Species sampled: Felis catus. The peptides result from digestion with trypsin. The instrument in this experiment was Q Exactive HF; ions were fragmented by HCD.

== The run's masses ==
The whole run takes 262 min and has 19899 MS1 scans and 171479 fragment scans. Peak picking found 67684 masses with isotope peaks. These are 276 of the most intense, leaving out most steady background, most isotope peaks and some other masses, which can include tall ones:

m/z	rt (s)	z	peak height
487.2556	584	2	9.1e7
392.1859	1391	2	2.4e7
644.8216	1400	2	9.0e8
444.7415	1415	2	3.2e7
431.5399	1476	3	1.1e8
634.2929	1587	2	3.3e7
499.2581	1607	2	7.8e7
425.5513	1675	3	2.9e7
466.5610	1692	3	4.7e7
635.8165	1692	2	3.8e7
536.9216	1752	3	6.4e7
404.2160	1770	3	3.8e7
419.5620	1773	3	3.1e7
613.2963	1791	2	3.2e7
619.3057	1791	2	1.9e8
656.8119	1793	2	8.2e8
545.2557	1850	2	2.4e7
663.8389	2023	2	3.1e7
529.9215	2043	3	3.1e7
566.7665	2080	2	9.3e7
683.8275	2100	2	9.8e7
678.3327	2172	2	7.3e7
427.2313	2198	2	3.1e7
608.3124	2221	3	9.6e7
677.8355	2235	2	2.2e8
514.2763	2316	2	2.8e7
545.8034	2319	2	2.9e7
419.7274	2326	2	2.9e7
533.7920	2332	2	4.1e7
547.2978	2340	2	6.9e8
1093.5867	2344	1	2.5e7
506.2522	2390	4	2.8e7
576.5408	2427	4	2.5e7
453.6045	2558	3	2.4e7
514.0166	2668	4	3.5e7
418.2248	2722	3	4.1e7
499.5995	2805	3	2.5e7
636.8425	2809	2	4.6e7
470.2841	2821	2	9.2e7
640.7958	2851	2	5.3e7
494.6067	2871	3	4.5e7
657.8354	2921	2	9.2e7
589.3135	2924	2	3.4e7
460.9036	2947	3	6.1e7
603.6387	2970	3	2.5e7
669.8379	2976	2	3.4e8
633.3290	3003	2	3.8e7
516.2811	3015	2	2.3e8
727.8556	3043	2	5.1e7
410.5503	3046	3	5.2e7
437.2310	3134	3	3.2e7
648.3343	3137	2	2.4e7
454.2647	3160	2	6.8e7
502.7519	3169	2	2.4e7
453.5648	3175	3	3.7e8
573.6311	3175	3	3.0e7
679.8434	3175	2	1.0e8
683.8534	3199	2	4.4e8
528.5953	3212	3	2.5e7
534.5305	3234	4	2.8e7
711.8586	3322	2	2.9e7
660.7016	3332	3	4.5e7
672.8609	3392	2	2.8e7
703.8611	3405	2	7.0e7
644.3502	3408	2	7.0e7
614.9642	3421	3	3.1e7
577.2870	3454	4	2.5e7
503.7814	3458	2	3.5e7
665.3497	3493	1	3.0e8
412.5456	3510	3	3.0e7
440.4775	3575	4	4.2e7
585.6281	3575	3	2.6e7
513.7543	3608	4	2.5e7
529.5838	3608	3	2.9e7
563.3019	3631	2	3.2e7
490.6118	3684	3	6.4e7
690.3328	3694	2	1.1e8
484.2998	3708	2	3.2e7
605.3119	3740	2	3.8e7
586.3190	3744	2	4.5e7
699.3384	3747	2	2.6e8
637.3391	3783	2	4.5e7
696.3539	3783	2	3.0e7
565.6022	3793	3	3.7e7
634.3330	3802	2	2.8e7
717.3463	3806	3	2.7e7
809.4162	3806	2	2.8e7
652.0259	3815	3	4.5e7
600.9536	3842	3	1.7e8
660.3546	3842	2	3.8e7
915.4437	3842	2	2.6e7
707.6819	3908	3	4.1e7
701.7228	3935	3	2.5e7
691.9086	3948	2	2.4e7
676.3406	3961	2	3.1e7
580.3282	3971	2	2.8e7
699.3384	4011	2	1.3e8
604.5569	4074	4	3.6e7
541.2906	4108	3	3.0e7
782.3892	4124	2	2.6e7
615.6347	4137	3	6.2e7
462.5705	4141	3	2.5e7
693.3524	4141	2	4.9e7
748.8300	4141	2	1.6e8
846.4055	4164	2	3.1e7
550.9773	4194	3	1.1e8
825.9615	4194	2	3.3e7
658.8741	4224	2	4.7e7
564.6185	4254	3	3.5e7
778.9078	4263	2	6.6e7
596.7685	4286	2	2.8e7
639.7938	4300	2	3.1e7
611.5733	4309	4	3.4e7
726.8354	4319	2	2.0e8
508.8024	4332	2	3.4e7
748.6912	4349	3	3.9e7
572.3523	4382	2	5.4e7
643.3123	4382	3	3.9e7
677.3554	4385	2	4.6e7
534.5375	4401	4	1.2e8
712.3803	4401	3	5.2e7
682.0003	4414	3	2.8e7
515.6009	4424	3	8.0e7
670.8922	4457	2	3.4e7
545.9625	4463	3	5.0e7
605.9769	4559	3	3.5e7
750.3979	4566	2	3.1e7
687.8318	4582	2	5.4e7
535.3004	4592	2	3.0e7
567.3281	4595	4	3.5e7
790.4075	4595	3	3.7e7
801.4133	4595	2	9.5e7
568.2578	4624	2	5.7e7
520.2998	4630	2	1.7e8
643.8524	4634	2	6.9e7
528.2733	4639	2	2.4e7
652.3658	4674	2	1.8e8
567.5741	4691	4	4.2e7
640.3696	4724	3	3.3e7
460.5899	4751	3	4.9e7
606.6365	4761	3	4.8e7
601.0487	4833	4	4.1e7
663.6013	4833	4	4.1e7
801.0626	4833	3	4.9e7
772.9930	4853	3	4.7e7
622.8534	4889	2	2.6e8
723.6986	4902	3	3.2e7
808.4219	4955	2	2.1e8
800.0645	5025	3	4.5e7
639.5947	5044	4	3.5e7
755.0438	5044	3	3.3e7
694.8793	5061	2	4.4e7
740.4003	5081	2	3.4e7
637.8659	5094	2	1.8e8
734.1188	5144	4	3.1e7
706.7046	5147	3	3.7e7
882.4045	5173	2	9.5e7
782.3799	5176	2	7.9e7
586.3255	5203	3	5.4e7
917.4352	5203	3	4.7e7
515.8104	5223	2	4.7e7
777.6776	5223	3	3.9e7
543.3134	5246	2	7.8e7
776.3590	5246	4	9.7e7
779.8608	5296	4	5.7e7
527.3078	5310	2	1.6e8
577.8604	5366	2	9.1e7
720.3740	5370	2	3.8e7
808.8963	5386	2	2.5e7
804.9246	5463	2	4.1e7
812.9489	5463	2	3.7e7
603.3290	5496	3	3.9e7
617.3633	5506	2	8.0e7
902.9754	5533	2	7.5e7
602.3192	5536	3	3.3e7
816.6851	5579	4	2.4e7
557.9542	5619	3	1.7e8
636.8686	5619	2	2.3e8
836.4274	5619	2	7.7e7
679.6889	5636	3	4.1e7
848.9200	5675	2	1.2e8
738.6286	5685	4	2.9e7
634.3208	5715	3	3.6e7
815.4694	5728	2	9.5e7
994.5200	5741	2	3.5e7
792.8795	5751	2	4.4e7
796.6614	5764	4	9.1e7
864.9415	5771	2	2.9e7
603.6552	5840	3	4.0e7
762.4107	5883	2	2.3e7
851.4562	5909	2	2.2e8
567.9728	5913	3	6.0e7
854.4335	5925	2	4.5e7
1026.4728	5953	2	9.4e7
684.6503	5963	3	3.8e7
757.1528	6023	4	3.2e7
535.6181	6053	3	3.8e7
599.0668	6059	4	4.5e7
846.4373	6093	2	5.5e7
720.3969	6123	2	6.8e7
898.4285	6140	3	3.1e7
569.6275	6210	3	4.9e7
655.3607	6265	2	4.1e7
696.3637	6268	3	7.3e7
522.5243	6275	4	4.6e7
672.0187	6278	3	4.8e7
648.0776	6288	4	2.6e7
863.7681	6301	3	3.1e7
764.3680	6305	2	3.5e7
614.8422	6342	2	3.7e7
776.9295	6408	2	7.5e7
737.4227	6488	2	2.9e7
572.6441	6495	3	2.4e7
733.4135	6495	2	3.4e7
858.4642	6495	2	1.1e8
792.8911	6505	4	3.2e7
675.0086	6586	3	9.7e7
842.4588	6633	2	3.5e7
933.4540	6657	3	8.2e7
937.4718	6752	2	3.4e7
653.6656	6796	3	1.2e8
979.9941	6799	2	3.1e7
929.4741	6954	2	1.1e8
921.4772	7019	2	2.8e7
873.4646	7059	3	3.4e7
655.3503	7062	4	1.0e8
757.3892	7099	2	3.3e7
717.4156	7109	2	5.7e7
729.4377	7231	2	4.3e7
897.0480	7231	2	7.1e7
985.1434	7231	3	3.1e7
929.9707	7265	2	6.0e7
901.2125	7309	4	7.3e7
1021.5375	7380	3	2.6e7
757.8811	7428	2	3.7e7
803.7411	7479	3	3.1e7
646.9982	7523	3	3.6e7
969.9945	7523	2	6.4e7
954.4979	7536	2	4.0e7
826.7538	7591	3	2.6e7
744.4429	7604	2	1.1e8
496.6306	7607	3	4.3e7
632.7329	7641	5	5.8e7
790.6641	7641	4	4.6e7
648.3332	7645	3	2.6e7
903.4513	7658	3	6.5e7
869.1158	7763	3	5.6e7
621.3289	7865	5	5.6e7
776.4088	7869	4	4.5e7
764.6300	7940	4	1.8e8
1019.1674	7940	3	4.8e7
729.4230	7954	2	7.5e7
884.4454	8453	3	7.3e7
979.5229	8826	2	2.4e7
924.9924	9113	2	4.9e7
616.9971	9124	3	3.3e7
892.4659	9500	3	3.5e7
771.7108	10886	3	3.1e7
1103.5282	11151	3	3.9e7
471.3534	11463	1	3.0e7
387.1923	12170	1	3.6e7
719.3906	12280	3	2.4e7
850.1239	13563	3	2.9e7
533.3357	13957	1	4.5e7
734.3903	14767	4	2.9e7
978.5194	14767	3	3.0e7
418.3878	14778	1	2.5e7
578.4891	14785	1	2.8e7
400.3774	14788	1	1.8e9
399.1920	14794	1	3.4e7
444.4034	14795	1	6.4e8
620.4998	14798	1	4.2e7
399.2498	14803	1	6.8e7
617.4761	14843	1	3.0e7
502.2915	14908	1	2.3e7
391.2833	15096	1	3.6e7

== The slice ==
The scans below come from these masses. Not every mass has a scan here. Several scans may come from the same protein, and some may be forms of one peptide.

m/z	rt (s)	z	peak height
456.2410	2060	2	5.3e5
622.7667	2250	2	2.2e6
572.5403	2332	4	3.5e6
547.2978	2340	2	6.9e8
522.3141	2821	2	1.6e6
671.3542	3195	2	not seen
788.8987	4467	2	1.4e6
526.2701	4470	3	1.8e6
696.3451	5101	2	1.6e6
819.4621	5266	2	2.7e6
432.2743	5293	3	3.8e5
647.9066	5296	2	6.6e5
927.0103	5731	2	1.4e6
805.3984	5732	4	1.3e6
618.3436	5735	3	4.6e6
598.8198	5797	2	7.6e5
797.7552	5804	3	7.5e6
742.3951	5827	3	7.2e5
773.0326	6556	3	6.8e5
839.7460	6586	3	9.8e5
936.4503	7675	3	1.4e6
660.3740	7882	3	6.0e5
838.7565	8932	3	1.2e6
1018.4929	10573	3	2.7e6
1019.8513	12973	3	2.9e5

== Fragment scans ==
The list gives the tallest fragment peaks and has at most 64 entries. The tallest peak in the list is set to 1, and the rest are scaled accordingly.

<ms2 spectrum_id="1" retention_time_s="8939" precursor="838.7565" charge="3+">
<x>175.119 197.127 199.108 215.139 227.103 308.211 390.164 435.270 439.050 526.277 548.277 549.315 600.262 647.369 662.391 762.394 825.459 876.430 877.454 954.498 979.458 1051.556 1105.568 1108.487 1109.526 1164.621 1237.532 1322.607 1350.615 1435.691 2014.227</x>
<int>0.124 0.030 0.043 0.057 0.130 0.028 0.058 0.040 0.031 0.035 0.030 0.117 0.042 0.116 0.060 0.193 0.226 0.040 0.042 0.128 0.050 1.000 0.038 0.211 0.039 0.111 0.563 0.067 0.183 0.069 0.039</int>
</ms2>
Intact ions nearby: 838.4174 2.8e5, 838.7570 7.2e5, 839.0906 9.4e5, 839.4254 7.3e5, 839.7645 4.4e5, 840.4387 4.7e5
Labelled peaks: {"y8": 1051.556, "b10": 1237.532, "y6": 825.459, "b9": 1108.487, "b6": 762.394, "b11": 1350.615, "int(PE)": 227.103, "y7": 954.498, "y1": 175.119, "y4": 549.315, "b5": 647.369, "y5": 662.391, "int(PEY)": 390.164, "b8": 979.458, "int(PE-CO)": 199.108, "y3": 435.270, "b7": 876.430, "y8++": 526.277}
Candidates:
#1 RVFIMDNCEELIPEYLNFIR - 99%
Protein: Heat shock protein 90 alpha family class A member 1 (HSP90AA1, A0ABI7XXT9)

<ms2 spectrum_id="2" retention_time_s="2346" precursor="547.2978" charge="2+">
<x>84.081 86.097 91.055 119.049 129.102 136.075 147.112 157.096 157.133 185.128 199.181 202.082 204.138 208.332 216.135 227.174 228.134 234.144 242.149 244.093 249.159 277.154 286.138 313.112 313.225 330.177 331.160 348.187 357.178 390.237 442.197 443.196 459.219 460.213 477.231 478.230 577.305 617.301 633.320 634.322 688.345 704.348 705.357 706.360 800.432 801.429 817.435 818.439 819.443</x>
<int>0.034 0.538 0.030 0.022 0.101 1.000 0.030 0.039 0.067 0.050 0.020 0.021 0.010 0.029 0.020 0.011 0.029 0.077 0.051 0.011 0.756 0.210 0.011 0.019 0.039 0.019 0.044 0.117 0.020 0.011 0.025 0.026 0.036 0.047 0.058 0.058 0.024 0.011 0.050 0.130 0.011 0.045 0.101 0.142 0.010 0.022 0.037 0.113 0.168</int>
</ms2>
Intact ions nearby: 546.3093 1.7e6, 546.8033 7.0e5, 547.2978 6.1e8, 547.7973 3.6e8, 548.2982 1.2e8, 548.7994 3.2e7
Labelled peaks: no assignments
Candidates: not identified

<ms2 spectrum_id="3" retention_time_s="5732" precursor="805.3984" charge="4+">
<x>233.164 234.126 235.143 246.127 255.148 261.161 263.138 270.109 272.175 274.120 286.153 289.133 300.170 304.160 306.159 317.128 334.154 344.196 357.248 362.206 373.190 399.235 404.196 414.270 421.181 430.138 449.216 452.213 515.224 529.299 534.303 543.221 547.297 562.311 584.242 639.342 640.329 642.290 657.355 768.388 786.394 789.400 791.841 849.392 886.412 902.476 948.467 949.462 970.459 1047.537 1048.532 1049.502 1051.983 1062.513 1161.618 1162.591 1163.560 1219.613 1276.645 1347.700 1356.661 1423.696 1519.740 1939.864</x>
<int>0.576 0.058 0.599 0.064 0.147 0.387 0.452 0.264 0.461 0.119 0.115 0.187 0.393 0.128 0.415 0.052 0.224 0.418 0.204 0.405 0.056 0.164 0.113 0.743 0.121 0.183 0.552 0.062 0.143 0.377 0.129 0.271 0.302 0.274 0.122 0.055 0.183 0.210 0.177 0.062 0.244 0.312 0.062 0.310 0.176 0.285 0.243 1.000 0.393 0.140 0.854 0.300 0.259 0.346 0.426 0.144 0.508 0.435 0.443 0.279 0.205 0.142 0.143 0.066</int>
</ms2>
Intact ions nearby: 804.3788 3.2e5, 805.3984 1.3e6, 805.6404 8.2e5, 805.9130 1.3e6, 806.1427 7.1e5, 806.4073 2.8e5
Labelled peaks: {"a2": 233.164, "y11": 1219.613, "b3-H2O": 344.196, "b3": 362.206, "y17++": 970.459, "b2": 261.161, "y7": 849.392, "y9": 1049.502, "int(PGDC(cam)L)": 543.221, "int(PGD)": 270.109, "y18++": 1051.983, "y8": 948.467, "int(PGDC(cam)LV)": 642.290, "y12": 1356.661, "int(PGDC(cam))": 430.138, "y15++": 886.412, "y10": 1162.591, "y13": 1519.740, "y2": 304.160, "int(PAHDY)": 584.242, "int(PAHD)": 421.181, "y2-H2O": 286.153, "int(C(cam)LV)": 373.190}
Candidates:
#1 IFTLPGDC(cam)LVYPAHDYHGLTVSTVEEER - 90%
Protein: Metallo-beta-lactamase domain-containing protein (ETHE1, A0ABI7Z1N7)

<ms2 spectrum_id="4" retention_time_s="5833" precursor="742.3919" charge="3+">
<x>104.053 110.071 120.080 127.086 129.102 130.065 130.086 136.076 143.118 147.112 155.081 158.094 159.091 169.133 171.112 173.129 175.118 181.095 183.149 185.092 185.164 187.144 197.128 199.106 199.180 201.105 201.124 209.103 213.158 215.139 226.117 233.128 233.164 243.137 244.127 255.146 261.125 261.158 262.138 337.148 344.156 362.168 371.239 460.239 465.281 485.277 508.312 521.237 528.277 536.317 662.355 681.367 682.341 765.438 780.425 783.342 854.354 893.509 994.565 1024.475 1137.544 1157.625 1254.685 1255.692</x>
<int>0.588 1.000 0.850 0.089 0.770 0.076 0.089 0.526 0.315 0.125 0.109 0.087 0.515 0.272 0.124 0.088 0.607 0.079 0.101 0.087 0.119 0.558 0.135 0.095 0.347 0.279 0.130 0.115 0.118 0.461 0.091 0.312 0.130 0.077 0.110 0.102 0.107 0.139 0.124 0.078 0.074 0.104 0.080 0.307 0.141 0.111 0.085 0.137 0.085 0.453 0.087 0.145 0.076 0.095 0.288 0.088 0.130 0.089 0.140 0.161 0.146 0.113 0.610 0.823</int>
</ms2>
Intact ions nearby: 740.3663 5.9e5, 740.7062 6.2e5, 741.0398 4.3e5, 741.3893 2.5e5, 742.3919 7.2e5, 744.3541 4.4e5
Labelled peaks: {"immonium H": 110.071, "immonium F": 120.080, "y1-H2O": 129.102, "a2": 187.144, "b2": 215.139, "b5": 536.317, "y9": 1024.475, "b4": 465.281, "y4": 521.237, "b2-H2O": 197.128, "y1": 147.112, "y2": 262.138, "y2-H2O": 244.127, "y4++": 261.125, "y1-NH3": 130.086}
Candidates:
#1 TLLHAPDKVIIGLAFDC(cam)VDK - 90%
Protein: Nidogen 1 (NID1, A0ABI7YTU5)

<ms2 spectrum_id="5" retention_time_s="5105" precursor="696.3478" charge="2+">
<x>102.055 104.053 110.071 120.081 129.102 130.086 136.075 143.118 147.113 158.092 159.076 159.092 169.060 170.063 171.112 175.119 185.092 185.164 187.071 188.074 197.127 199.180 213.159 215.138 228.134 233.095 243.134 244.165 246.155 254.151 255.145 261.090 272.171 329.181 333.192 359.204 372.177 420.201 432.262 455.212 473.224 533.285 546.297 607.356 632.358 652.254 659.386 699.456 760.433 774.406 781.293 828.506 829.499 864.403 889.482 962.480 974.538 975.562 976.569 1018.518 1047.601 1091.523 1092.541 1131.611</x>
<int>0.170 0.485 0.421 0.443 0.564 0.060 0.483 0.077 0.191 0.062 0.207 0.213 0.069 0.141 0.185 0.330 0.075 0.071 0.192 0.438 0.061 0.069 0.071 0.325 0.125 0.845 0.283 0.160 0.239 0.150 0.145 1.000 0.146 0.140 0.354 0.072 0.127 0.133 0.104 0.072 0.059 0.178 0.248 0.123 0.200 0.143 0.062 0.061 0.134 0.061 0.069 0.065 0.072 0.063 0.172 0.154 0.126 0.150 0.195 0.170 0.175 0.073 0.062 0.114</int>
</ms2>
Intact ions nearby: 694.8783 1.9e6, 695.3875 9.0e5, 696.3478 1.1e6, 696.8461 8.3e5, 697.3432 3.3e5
Labelled peaks: {"b2": 261.090, "a2": 233.095, "y1-H2O": 129.102, "immonium M": 104.053, "y2": 333.192, "y4": 546.297, "immonium W": 159.092, "y1": 147.113, "y7": 889.482, "immonium E": 102.055, "y8": 1018.518, "int(TIN)": 329.181, "y6": 760.433, "int(ELE)": 372.177, "y9": 1131.611, "y3": 432.262, "y5": 659.386, "y1-NH3": 130.086, "int(LEET)": 473.224}
Candidates:
#1 MELEETINVWK - 99%
Protein: NADH dehydrogenase [ubiquinone] 1 alpha subcomplex subunit 6 (NDUFA6, A0ABI7ZHZ0)

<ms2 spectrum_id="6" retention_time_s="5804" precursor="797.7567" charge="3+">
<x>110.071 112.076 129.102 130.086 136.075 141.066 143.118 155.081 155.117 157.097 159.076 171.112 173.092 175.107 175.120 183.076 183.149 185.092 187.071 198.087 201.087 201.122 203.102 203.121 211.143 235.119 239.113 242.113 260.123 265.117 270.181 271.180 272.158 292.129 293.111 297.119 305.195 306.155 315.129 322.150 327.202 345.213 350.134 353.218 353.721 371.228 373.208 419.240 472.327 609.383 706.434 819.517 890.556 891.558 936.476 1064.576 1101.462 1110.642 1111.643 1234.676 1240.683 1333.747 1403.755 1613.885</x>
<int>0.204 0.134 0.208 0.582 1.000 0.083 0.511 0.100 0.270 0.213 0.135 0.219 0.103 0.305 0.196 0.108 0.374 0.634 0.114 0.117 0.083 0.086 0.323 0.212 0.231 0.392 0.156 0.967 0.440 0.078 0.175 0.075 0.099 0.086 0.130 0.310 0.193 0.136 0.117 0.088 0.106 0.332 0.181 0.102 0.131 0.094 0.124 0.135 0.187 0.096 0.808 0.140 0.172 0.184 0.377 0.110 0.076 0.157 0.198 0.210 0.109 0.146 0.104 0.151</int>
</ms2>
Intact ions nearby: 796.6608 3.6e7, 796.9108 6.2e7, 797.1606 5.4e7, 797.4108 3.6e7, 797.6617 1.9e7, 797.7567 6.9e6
Labelled peaks: {"immonium Y": 136.075, "y8": 936.476, "b3-H2O": 297.119, "y11": 1234.676, "y1": 175.120, "y12": 1333.747, "b3": 315.129, "y9": 1064.576, "b2-H2O": 183.076, "a2": 173.092, "b2": 201.087}
Candidates:
#1 EANMEGIVTIVGLKPETTYAVR - 90%
Protein: Neural cell adhesion molecule 1 (NCAM1, A0ABI7ZJP6)
Probably co-isolated: TTGIVMDSGDGVTHTVPIYEGYALPHAILR/4 at m/z 796.66, with b2 203.102, b3 260.123, b4 373.208, y4 472.327, y5 609.383, y6 706.434, y7 819.517, y8 890.556, y10 1110.642

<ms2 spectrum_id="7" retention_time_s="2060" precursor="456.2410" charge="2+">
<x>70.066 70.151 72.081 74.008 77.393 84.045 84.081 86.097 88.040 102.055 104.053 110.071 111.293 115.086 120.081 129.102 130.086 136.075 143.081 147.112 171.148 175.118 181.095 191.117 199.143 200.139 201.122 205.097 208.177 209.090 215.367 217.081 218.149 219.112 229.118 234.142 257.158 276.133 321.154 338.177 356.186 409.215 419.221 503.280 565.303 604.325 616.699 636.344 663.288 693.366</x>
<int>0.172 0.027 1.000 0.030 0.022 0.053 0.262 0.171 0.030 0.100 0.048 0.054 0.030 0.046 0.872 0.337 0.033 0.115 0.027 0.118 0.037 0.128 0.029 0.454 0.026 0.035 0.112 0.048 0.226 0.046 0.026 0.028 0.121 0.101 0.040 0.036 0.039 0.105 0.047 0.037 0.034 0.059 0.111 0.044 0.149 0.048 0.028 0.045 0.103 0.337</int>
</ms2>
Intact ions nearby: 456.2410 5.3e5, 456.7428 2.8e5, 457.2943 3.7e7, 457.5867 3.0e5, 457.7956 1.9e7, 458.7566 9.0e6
Labelled peaks: {"immonium V": 72.081, "immonium F": 120.081, "a2": 191.117, "y7": 693.366, "y5": 565.303, "y1": 175.118, "immonium Y": 136.075, "b3": 276.133, "b2": 219.112, "y3": 409.215, "int(FG)": 205.097, "y2-NH3": 321.154, "y6": 636.344, "y2": 338.177}
Candidates:
#1 AFGAGVAYR - 99%
Protein: Fibronectin type III and SPRY domain-containing protein 1 (FSD1, A0ABI8AQU7)

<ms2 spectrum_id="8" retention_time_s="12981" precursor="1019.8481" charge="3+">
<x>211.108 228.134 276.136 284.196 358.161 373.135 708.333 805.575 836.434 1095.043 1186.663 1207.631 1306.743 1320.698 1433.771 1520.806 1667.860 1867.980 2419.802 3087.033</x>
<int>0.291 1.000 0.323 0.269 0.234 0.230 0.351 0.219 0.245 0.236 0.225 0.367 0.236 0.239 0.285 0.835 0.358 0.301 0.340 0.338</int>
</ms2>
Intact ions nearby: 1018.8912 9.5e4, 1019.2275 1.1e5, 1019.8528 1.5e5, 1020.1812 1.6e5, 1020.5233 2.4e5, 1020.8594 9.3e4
Labelled peaks: {"b2": 228.134, "y13": 1520.806, "y14": 1667.860, "y6": 708.333, "int(FQ)": 276.136, "y16": 1867.980, "b2-NH3": 211.108, "y12": 1433.771, "y7": 836.434, "y11": 1320.698, "int(EDL)": 358.161, "int(QED)": 373.135}
Candidates:
#1 VQEDLEAEFQSLFSLLEELKEGMLMK at M+1 - 90%
Protein: Fibronectin type III and SPRY domain-containing protein 1 (FSD1, A0ABI8AQU7)

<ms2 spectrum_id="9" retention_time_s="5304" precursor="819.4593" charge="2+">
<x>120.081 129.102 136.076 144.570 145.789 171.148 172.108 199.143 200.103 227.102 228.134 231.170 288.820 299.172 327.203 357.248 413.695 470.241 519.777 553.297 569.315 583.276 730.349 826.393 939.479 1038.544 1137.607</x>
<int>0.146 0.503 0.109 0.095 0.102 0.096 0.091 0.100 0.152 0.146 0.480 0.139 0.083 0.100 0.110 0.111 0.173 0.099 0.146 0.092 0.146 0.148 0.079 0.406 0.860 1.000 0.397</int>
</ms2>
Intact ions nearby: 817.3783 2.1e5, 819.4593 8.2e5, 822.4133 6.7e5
Labelled peaks: {"b9": 1038.544, "b8": 939.479, "int(VQ)": 228.134, "b7": 826.393, "b10": 1137.607, "b7++": 413.695, "int(QA)": 200.103, "b5-NH3": 583.276, "b2-NH3": 227.102, "b9++": 519.777, "b10++": 569.315, "y2": 231.170, "int(VVQ)": 327.203, "int(VV)": 199.143, "int(VQA)": 299.172, "b8++": 470.241, "int(VV-CO)": 171.148, "int(QA-CO)": 172.108}
Candidates:
#1 KDIENPEIVVQAAVL - 90%
Protein: Pyridoxal kinase (PDXK, A0ABI7XNQ4)

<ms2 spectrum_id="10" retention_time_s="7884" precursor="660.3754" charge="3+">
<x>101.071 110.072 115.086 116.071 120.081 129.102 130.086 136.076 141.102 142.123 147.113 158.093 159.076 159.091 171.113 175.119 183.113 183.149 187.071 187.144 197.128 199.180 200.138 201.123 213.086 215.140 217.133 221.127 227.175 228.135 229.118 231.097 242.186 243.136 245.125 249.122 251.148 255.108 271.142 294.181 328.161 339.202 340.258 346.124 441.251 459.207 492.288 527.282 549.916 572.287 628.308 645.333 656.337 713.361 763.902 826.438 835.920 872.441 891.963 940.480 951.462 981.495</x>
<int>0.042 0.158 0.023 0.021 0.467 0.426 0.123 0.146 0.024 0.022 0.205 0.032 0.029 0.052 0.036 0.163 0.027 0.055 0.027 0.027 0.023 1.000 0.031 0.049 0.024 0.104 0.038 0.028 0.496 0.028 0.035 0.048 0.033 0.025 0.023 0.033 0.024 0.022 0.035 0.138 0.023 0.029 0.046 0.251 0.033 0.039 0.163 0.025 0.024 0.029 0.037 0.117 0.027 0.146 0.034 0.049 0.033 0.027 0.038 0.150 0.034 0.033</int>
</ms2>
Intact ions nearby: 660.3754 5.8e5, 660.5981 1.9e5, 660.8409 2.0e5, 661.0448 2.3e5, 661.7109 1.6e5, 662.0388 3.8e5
Labelled peaks: {"a2": 199.180, "b2": 227.175, "immonium F": 120.081, "y1-H2O": 129.102, "int(TED)": 346.124, "y1": 147.113, "y8": 940.480, "y6": 713.361, "y2": 294.181, "y1-NH3": 130.086, "int(IT)": 215.140, "int(DL-CO)": 201.123, "y7": 826.438, "int(TE)": 231.097, "b3": 340.258, "int(ITED)": 459.207, "int(IG)": 171.113, "int(DL)": 229.118, "y13++": 763.902, "int(LK)": 242.186, "y3": 441.251, "int(TF)": 249.122, "int(NI-CO)": 200.138, "y3++": 221.127, "int(NI)": 228.135, "y5": 656.337, "int(IT-CO)": 187.144, "int(TE-H2O)": 213.086, "int(IT-H2O)": 197.128}
Candidates:
#1 ILLITEDLKNIGNTFFK - 99%
Protein: Peptidyl-prolyl cis-trans isomerase D (PPID, G3XEW7)

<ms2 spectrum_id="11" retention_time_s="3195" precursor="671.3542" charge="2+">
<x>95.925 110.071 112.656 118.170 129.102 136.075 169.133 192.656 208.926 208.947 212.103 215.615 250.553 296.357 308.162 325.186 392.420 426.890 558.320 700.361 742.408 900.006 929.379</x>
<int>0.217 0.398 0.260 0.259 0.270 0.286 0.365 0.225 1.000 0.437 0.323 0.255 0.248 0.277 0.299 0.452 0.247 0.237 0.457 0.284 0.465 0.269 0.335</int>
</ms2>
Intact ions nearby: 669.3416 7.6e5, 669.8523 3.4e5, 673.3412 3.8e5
Labelled peaks: {"y7": 742.408, "y5": 558.320, "b3": 325.186, "b2": 212.103, "b3-NH3": 308.162, "y1-H2O": 129.102}
Candidates:
#1 NPLFQPSPSLNK - 90%
Protein: 3-hydroxyacyl-CoA dehydrogenase (HADH, A0ABI7YC58)

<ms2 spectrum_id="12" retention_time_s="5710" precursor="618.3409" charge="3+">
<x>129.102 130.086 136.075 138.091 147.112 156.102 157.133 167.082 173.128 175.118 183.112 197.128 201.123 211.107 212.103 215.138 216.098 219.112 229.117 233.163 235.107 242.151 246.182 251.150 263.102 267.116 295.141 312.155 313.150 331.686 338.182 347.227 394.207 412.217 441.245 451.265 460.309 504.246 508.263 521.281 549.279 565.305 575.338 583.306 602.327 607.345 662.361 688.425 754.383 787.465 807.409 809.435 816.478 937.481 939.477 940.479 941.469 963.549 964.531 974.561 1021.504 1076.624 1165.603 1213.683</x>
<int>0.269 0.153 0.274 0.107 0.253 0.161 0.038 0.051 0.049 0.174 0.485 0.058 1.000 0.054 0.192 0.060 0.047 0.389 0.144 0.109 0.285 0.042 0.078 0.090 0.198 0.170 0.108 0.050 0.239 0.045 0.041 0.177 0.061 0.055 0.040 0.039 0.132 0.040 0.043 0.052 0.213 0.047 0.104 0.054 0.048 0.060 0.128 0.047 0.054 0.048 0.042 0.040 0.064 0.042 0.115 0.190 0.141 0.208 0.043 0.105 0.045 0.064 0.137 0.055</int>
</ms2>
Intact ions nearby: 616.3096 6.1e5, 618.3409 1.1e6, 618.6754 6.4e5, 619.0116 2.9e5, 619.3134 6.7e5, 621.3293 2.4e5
Labelled peaks: {"a2": 201.123, "y1-H2O": 129.102, "y1": 147.112, "int(PNT)": 313.150, "int(PNTVH)": 549.279, "y8": 963.549, "y3": 347.227, "y1-NH3": 130.086, "b2": 229.117, "b10": 1165.603, "y4": 460.309, "int(PNTVHL)": 662.361, "int(PNT-H2O)": 295.141, "y5": 575.338, "y2": 246.182, "y9": 1076.624, "y7": 816.478, "y10++": 607.345, "y10": 1213.683, "int(VPNT)": 412.217, "b10++": 583.306, "b2-H2O": 211.107, "y6": 688.425, "int(TVH)": 338.182, "int(FQLD)": 504.246, "int(TVHL)": 451.265}
Candidates:
#1 EVPNTVHLFQLDITVK - 99%
Protein: NADH dehydrogenase [ubiquinone] 1 alpha subcomplex subunit 6 (NDUFA6, A0ABI7ZHZ0)

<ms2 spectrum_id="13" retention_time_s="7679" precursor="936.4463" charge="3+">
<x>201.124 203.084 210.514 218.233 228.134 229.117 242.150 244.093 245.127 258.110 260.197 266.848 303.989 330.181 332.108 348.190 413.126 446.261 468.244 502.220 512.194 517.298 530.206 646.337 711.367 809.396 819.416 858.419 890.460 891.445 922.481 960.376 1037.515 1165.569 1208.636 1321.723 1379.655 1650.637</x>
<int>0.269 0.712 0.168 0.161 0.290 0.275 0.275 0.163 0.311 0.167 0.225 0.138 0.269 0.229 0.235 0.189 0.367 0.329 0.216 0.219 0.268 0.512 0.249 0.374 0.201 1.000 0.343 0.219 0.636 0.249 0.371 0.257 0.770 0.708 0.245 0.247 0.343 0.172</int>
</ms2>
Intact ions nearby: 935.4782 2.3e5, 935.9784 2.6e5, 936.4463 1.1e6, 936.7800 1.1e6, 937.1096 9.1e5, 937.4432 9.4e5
Labelled peaks: {"y7": 809.396, "y9": 1037.515, "y10": 1165.569, "y5": 517.298, "y6": 646.337, "y8": 922.481, "b4-H2O": 413.126, "y12": 1379.655, "y4": 446.261, "int(VQ)": 228.134, "int(DL)": 229.117, "int(DL-CO)": 201.124, "b5-H2O": 512.194, "b9": 960.376, "b5": 530.206, "int(SED)": 332.108, "y2": 260.197, "int(EAG)": 258.110, "int(QD)": 244.093}
Candidates:
#1 EADDVVSEDLVQQDVQDLYEAGELK - 90%
Protein: Annexin (ANXA6, A0ABI7Y8N5)

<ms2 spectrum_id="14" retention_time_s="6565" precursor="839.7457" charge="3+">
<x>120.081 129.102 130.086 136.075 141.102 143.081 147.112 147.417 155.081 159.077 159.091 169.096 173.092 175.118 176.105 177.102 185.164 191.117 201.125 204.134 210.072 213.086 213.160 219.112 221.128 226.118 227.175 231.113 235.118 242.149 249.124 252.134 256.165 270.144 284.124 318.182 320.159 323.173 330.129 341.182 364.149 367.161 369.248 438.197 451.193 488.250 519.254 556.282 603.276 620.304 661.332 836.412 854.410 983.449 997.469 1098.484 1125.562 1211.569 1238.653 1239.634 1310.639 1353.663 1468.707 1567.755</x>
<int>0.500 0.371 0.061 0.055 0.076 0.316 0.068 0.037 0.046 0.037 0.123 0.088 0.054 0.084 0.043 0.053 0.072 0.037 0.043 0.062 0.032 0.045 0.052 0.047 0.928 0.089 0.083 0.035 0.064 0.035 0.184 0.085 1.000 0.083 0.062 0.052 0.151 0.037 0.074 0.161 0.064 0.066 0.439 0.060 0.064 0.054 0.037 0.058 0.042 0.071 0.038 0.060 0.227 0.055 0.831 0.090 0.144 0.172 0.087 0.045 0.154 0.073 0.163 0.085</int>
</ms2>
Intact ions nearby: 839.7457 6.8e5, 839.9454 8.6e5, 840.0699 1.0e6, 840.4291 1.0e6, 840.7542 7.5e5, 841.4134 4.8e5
Labelled peaks: {"a2": 221.128, "y8": 997.469, "immonium F": 120.081, "b2": 249.124, "y12": 1468.707, "int(PATA)": 341.182, "int(TAF)": 320.159, "y9": 1125.562, "y10": 1238.653, "int(PAT-H2O)": 252.134, "y13": 1567.755, "y1": 175.118, "int(PAT)": 270.144, "int(VDD)": 330.129, "y11": 1353.663, "b3": 364.149, "int(DPA)": 284.124, "y4": 556.282, "immonium Y": 136.075, "int(PATAF)": 488.250, "int(AFV)": 318.182, "b2-H2O": 231.113}
Candidates:
#1 TFDPATAFVVDDLKPNTEYAFR - 90%
Protein: protein-tyrosine-phosphatase (PTPRS, A0ABI7YYT5)

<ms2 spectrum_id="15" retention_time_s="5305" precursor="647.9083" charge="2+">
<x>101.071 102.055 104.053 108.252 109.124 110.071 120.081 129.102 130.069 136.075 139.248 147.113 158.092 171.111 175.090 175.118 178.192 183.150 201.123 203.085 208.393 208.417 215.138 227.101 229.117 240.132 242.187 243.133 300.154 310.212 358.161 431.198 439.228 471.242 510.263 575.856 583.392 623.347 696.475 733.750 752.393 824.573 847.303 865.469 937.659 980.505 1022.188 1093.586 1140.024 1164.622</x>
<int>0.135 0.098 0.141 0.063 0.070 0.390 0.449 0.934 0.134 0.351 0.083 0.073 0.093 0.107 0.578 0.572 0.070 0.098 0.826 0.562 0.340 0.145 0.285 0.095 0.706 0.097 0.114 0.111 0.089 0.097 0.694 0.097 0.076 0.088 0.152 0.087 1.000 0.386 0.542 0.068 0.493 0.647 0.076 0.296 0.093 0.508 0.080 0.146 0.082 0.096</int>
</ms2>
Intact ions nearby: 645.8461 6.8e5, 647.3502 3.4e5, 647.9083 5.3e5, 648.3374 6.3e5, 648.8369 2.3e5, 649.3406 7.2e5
Labelled peaks: {"y5": 583.392, "a2": 201.123, "b2": 229.117, "b3": 358.161, "y7": 824.573, "y1": 175.118, "y6": 696.475, "immonium E": 102.055, "int(PIV)": 310.212, "y8": 937.659, "y1-NH3": 158.092, "b4": 471.242}
Candidates:
#1 DLEIKIPIVVR - 99%
Protein: Succinate--CoA ligase [ADP-forming] subunit beta, mitochondrial (SUCLA2, A0ABI7ZC75)

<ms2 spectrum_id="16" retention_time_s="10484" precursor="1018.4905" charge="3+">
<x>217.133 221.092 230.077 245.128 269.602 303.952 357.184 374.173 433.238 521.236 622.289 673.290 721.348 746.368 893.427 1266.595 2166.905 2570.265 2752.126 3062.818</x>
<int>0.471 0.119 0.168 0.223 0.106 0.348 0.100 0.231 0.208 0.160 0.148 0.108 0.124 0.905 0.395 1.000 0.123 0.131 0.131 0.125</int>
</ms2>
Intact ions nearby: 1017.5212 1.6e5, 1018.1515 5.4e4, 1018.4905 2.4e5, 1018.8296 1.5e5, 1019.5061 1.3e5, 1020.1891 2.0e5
Labelled peaks: no assignments
Candidates: none found

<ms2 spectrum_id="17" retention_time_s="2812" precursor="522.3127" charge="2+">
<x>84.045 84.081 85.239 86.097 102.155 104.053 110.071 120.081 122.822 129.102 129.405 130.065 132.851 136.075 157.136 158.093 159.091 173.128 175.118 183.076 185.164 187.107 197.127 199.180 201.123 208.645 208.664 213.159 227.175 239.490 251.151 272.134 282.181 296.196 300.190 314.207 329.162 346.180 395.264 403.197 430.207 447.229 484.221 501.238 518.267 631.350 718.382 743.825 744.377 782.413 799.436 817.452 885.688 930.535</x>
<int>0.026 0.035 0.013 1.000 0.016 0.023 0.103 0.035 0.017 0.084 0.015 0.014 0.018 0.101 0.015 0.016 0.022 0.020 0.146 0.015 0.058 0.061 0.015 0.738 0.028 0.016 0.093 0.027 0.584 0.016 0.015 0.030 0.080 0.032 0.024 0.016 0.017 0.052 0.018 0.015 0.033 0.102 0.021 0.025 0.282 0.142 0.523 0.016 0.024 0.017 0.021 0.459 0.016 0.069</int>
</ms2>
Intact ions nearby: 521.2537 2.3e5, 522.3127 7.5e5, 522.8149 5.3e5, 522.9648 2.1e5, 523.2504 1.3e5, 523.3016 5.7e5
Labelled peaks: {"immonium L/I": 86.097, "a2": 199.180, "b2": 227.175, "y7": 718.382, "y8": 817.452, "y5": 518.267, "y1": 175.118, "y6": 631.350, "y4": 447.229, "int(LVS-H2O)": 282.181, "y9": 930.535, "int(VS)": 187.107, "int(LV-CO)": 185.164, "y3": 346.180, "y4-NH3": 430.207, "y2-NH3": 272.134, "int(SL)": 201.123, "int(LV)": 213.159, "y5-NH3": 501.238, "int(LVS)": 300.190, "y8-H2O": 799.436, "int(SL-CO)": 173.128, "b4-H2O": 395.264, "y1-NH3": 158.093}
Candidates:
#1 ILVSLATGNR - 99%
Protein: Annexin (ANXA6, A0ABI7Y8N5)

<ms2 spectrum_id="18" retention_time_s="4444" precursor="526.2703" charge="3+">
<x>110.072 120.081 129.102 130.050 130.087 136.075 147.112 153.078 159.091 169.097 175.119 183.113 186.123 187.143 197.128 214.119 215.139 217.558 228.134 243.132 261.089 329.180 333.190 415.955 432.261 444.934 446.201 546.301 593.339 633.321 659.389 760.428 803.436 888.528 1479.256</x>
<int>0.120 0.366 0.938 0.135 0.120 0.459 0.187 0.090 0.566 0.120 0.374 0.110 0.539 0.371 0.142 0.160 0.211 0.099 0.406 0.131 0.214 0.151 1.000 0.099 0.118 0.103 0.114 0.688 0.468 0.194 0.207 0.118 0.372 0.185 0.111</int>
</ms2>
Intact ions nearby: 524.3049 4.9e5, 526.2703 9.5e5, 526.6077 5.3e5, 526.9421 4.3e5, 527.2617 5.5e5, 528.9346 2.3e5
Relative to scan 5, this peptide measures about 185.11 Da heavier. The peaks in common include scan 5's y1, y2, y3, y4, y5 and y6. Moved by the same mass: that scan's b2 to 446.201 (b4 here).
Labelled peaks: {"y2": 333.190, "y1-H2O": 129.102, "y4": 546.301, "immonium W": 159.091, "b2": 186.123, "y5": 659.389, "y1": 147.112, "int(TIN)": 329.180, "b2-NH3": 169.097, "y1-NH3": 130.087, "y6": 760.428, "y3": 432.261, "b4": 446.201}
Candidates:
#1 GKMELEETINVWK - 99%
Protein: NADH dehydrogenase [ubiquinone] 1 alpha subcomplex subunit 6 (NDUFA6, A0ABI7ZHZ0)

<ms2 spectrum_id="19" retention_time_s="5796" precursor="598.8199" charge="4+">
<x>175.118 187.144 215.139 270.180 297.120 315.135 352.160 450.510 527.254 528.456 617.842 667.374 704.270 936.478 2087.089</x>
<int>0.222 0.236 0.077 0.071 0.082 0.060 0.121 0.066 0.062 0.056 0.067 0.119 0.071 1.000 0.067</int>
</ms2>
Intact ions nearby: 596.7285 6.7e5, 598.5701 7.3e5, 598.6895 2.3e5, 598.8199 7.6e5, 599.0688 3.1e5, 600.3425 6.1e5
Labelled peaks: {"y8": 936.478, "int(TI-CO)": 187.144, "y1": 175.118, "y12++": 667.374, "b3-H2O": 297.120, "int(TI)": 215.139, "int(GIV)": 270.180, "y11++": 617.842, "b3": 315.135}
Candidates:
#1 EANMEGIVTIVGLKPETTYAVR at M+1 - 60%
Protein: Neural cell adhesion molecule 1 (NCAM1, A0ABI7ZJP6), if the peptide is right

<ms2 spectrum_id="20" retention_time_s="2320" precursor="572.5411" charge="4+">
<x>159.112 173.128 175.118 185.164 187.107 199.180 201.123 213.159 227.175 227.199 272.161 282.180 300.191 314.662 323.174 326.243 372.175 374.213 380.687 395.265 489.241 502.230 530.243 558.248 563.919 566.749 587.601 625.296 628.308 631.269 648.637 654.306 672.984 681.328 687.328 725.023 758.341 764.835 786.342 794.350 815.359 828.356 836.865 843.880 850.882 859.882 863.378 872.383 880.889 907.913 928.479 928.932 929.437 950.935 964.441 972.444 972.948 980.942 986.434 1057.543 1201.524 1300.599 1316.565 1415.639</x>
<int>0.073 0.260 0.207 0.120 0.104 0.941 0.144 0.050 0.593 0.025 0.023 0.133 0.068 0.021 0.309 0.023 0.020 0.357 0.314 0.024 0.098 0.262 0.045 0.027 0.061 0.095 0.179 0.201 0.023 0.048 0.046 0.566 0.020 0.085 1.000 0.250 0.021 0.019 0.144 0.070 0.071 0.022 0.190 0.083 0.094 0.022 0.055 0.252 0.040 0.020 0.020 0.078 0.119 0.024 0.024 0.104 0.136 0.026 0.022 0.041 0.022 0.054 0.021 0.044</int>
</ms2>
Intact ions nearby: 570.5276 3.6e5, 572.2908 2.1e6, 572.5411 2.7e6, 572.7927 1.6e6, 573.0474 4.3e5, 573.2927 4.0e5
Labelled peaks: {"y19+++": 687.328, "a2": 199.180, "b2": 227.175, "y18+++": 654.306, "y3": 374.213, "y6++": 380.687, "y5++": 323.174, "y9++": 502.230, "int(SL-CO)": 173.128, "y7-NH3": 872.383, "y20+++": 725.023, "y1": 175.118, "y17+++": 625.296, "y15-NH3++": 836.865, "y16+++": 587.601, "y14-NH3++": 786.342, "int(SL)": 201.123, "y18-NH3++ isotope": 972.948, "int(LVS-H2O)": 282.180, "int(LV-CO)": 185.164, "y17-NH3++ isotope": 929.437, "int(VS)": 187.107, "y18-NH3++": 972.444, "y4": 489.241, "y10++": 566.749, "y17-NH3++": 928.932, "int(VS-CO)": 159.112, "int(LVS)": 300.191, "y15+++": 563.919, "int(LV)": 213.159, "y11++": 631.269, "y14+++": 530.243, "y16++": 880.889, "b4-H2O": 395.265, "b3": 326.243, "int(SLA)": 272.161, "y5-NH3": 628.308, "y9-NH3": 986.434, "y5-NH3++": 314.662, "y6-NH3++": 372.175}
Candidates:
#1 ILVSLATGNREEGGEDRDQAR at M+1 - 98%
Protein: Annexin (ANXA6, A0ABI7Y8N5)

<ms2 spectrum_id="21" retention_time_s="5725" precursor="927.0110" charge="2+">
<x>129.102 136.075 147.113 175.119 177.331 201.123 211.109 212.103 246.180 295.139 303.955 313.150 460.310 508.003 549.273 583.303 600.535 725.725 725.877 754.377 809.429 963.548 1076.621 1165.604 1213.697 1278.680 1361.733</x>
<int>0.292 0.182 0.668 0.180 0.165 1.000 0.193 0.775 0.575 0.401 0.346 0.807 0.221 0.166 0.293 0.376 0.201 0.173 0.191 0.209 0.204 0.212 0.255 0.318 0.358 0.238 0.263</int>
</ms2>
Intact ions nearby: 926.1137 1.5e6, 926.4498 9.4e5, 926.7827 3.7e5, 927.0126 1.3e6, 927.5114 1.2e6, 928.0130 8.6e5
Same neutral mass as scan 12, in a different charge state and at about the same time. Shared peaks include that scan's b10, b10++, y1, y2, y4, y8, y9 and y10.
Labelled peaks: {"a2": 201.123, "int(PNT)": 313.150, "int(PN)": 212.103, "y1": 147.113, "y2": 246.180, "int(PNT-H2O)": 295.139, "b10++": 583.303, "y10": 1213.697, "b10": 1165.604, "int(PNTVH)": 549.273, "y1-H2O": 129.102, "y9": 1076.621, "b11": 1278.680, "y4": 460.310, "y8": 963.548, "b2-H2O": 211.109}
Candidates:
#1 EVPNTVHLFQLDITVK - 99%
Protein: NADH dehydrogenase [ubiquinone] 1 alpha subcomplex subunit 6 (NDUFA6, A0ABI7ZHZ0)

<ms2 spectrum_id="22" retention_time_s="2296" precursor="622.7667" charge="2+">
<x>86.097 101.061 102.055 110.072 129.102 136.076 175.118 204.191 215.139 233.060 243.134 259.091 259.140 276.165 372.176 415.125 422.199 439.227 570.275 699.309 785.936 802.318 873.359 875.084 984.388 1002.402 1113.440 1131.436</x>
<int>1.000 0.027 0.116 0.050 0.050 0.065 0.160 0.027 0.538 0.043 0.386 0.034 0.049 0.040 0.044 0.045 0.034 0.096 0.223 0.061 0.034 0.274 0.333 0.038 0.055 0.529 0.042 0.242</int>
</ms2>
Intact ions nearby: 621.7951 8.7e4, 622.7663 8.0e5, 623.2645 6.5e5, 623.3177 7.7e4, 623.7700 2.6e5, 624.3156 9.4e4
Labelled peaks: {"immonium L/I": 86.097, "a2": 215.139, "y8": 1002.402, "b2": 243.134, "y7": 873.359, "y6": 802.318, "y9": 1131.436, "y4": 570.275, "y1": 175.118, "immonium E": 102.055, "y3": 439.227, "immonium Y": 136.076, "y5": 699.309, "y8-H2O": 984.388, "y2-NH3": 259.140, "b3": 372.176, "int(CE)": 233.060, "y9-H2O": 1113.440, "y2": 276.165, "int(EE)": 259.091, "y3-NH3": 422.199}
Candidates:
#1 IEEACEMYTR - 99%
Protein: NSF attachment protein beta (NAPB, A0ABI7VX53)

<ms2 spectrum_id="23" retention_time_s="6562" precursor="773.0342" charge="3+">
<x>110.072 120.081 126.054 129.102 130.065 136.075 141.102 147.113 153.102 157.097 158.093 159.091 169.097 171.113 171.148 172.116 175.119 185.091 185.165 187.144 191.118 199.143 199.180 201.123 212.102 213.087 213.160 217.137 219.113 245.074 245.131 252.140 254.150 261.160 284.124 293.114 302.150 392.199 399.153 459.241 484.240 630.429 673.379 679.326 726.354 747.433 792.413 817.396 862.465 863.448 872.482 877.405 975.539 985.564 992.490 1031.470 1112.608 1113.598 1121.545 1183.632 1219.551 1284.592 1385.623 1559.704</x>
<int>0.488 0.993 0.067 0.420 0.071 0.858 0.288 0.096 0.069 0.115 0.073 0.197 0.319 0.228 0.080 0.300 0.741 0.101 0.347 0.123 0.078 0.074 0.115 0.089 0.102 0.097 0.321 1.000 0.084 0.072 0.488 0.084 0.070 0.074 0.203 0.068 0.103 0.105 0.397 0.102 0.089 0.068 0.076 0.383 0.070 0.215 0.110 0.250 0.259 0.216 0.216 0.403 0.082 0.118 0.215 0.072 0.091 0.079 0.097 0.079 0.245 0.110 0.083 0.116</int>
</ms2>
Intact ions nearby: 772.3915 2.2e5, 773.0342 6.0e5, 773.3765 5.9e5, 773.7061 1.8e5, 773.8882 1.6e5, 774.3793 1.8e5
Labelled peaks: {"a2": 217.137, "immonium F": 120.081, "immonium Y": 136.075, "y1": 175.119, "immonium H": 110.072, "b2": 245.131, "y15++": 877.405, "y5": 679.326, "int(LG)": 171.113, "y7": 863.448, "y8": 992.490, "y13": 1559.704, "int(PS-CO)": 157.097, "y10": 1284.592, "y6": 792.413, "b3": 392.199, "y3": 459.241, "int(PS)": 185.091, "y9": 1121.545, "int(FA)": 219.113, "int(FA-CO)": 191.118, "int(LF)": 261.160, "y1-NH3": 158.093, "int(YE)": 293.114}
Candidates:
#1 MLFATPPSSTYEEALGYFHR - 99%
Protein: Regulator of microtubule dynamics protein 1 (RMDN1, A0ABI7YKP8)

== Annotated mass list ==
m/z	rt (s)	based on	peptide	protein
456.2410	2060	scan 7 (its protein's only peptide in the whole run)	AFGAGVAYR	FSD1 (rests on one peptide)
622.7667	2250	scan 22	IEEACEMYTR	NAPB
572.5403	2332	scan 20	ILVSLATGNREEGGEDRDQAR at M+1	ANXA6
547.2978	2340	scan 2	unknown	-
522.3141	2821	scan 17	ILVSLATGNR	ANXA6
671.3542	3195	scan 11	NPLFQPSPSLNK	HADH
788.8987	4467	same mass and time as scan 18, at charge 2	GKMELEETINVWK	NDUFA6
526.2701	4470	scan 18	GKMELEETINVWK	NDUFA6
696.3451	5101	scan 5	MELEETINVWK	NDUFA6
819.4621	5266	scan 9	KDIENPEIVVQAAVL	PDXK
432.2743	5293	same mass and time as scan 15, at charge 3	DLEIKIPIVVR	SUCLA2
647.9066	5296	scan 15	DLEIKIPIVVR	SUCLA2
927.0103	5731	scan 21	EVPNTVHLFQLDITVK	NDUFA6
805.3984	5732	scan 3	IFTLPGDC(cam)LVYPAHDYHGLTVSTVEEER	ETHE1
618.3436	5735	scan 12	EVPNTVHLFQLDITVK	NDUFA6
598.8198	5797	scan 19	EANMEGIVTIVGLKPETTYAVR at M+1 (uncertain)	NCAM1, if the peptide is right
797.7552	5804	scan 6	EANMEGIVTIVGLKPETTYAVR	NCAM1
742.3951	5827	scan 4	TLLHAPDKVIIGLAFDC(cam)VDK	NID1
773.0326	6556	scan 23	MLFATPPSSTYEEALGYFHR	RMDN1
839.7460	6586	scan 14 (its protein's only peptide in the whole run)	TFDPATAFVVDDLKPNTEYAFR	PTPRS (rests on one peptide)
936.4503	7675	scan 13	EADDVVSEDLVQQDVQDLYEAGELK	ANXA6
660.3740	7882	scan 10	ILLITEDLKNIGNTFFK	PPID
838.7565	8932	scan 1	RVFIMDNCEELIPEYLNFIR	HSP90AA1
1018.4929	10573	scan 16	unknown	-
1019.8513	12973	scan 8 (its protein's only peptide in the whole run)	VQEDLEAEFQSLFSLLEELKEGMLMK at M+1	FSD1 (rests on one peptide)

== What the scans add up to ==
- Scans 5, 12, 18 and 21: 3 peptides of NADH dehydrogenase [ubiquinone] 1 alpha subcomplex subunit 6 (NDUFA6, A0ABI7ZHZ0). These scans cover residues 42-57 and 86-98 of its 128 residues.
- Scans 7 and 8: 2 peptides of Fibronectin type III and SPRY domain-containing protein 1 (FSD1, A0ABI8AQU7). These scans cover residues 299-324 and 624-632 of its 752 residues.
- Scans 13, 17 and 20: 3 peptides of Annexin (ANXA6, A0ABI7Y8N5). These scans cover residues 234-258 and 567-587 of its 734 residues.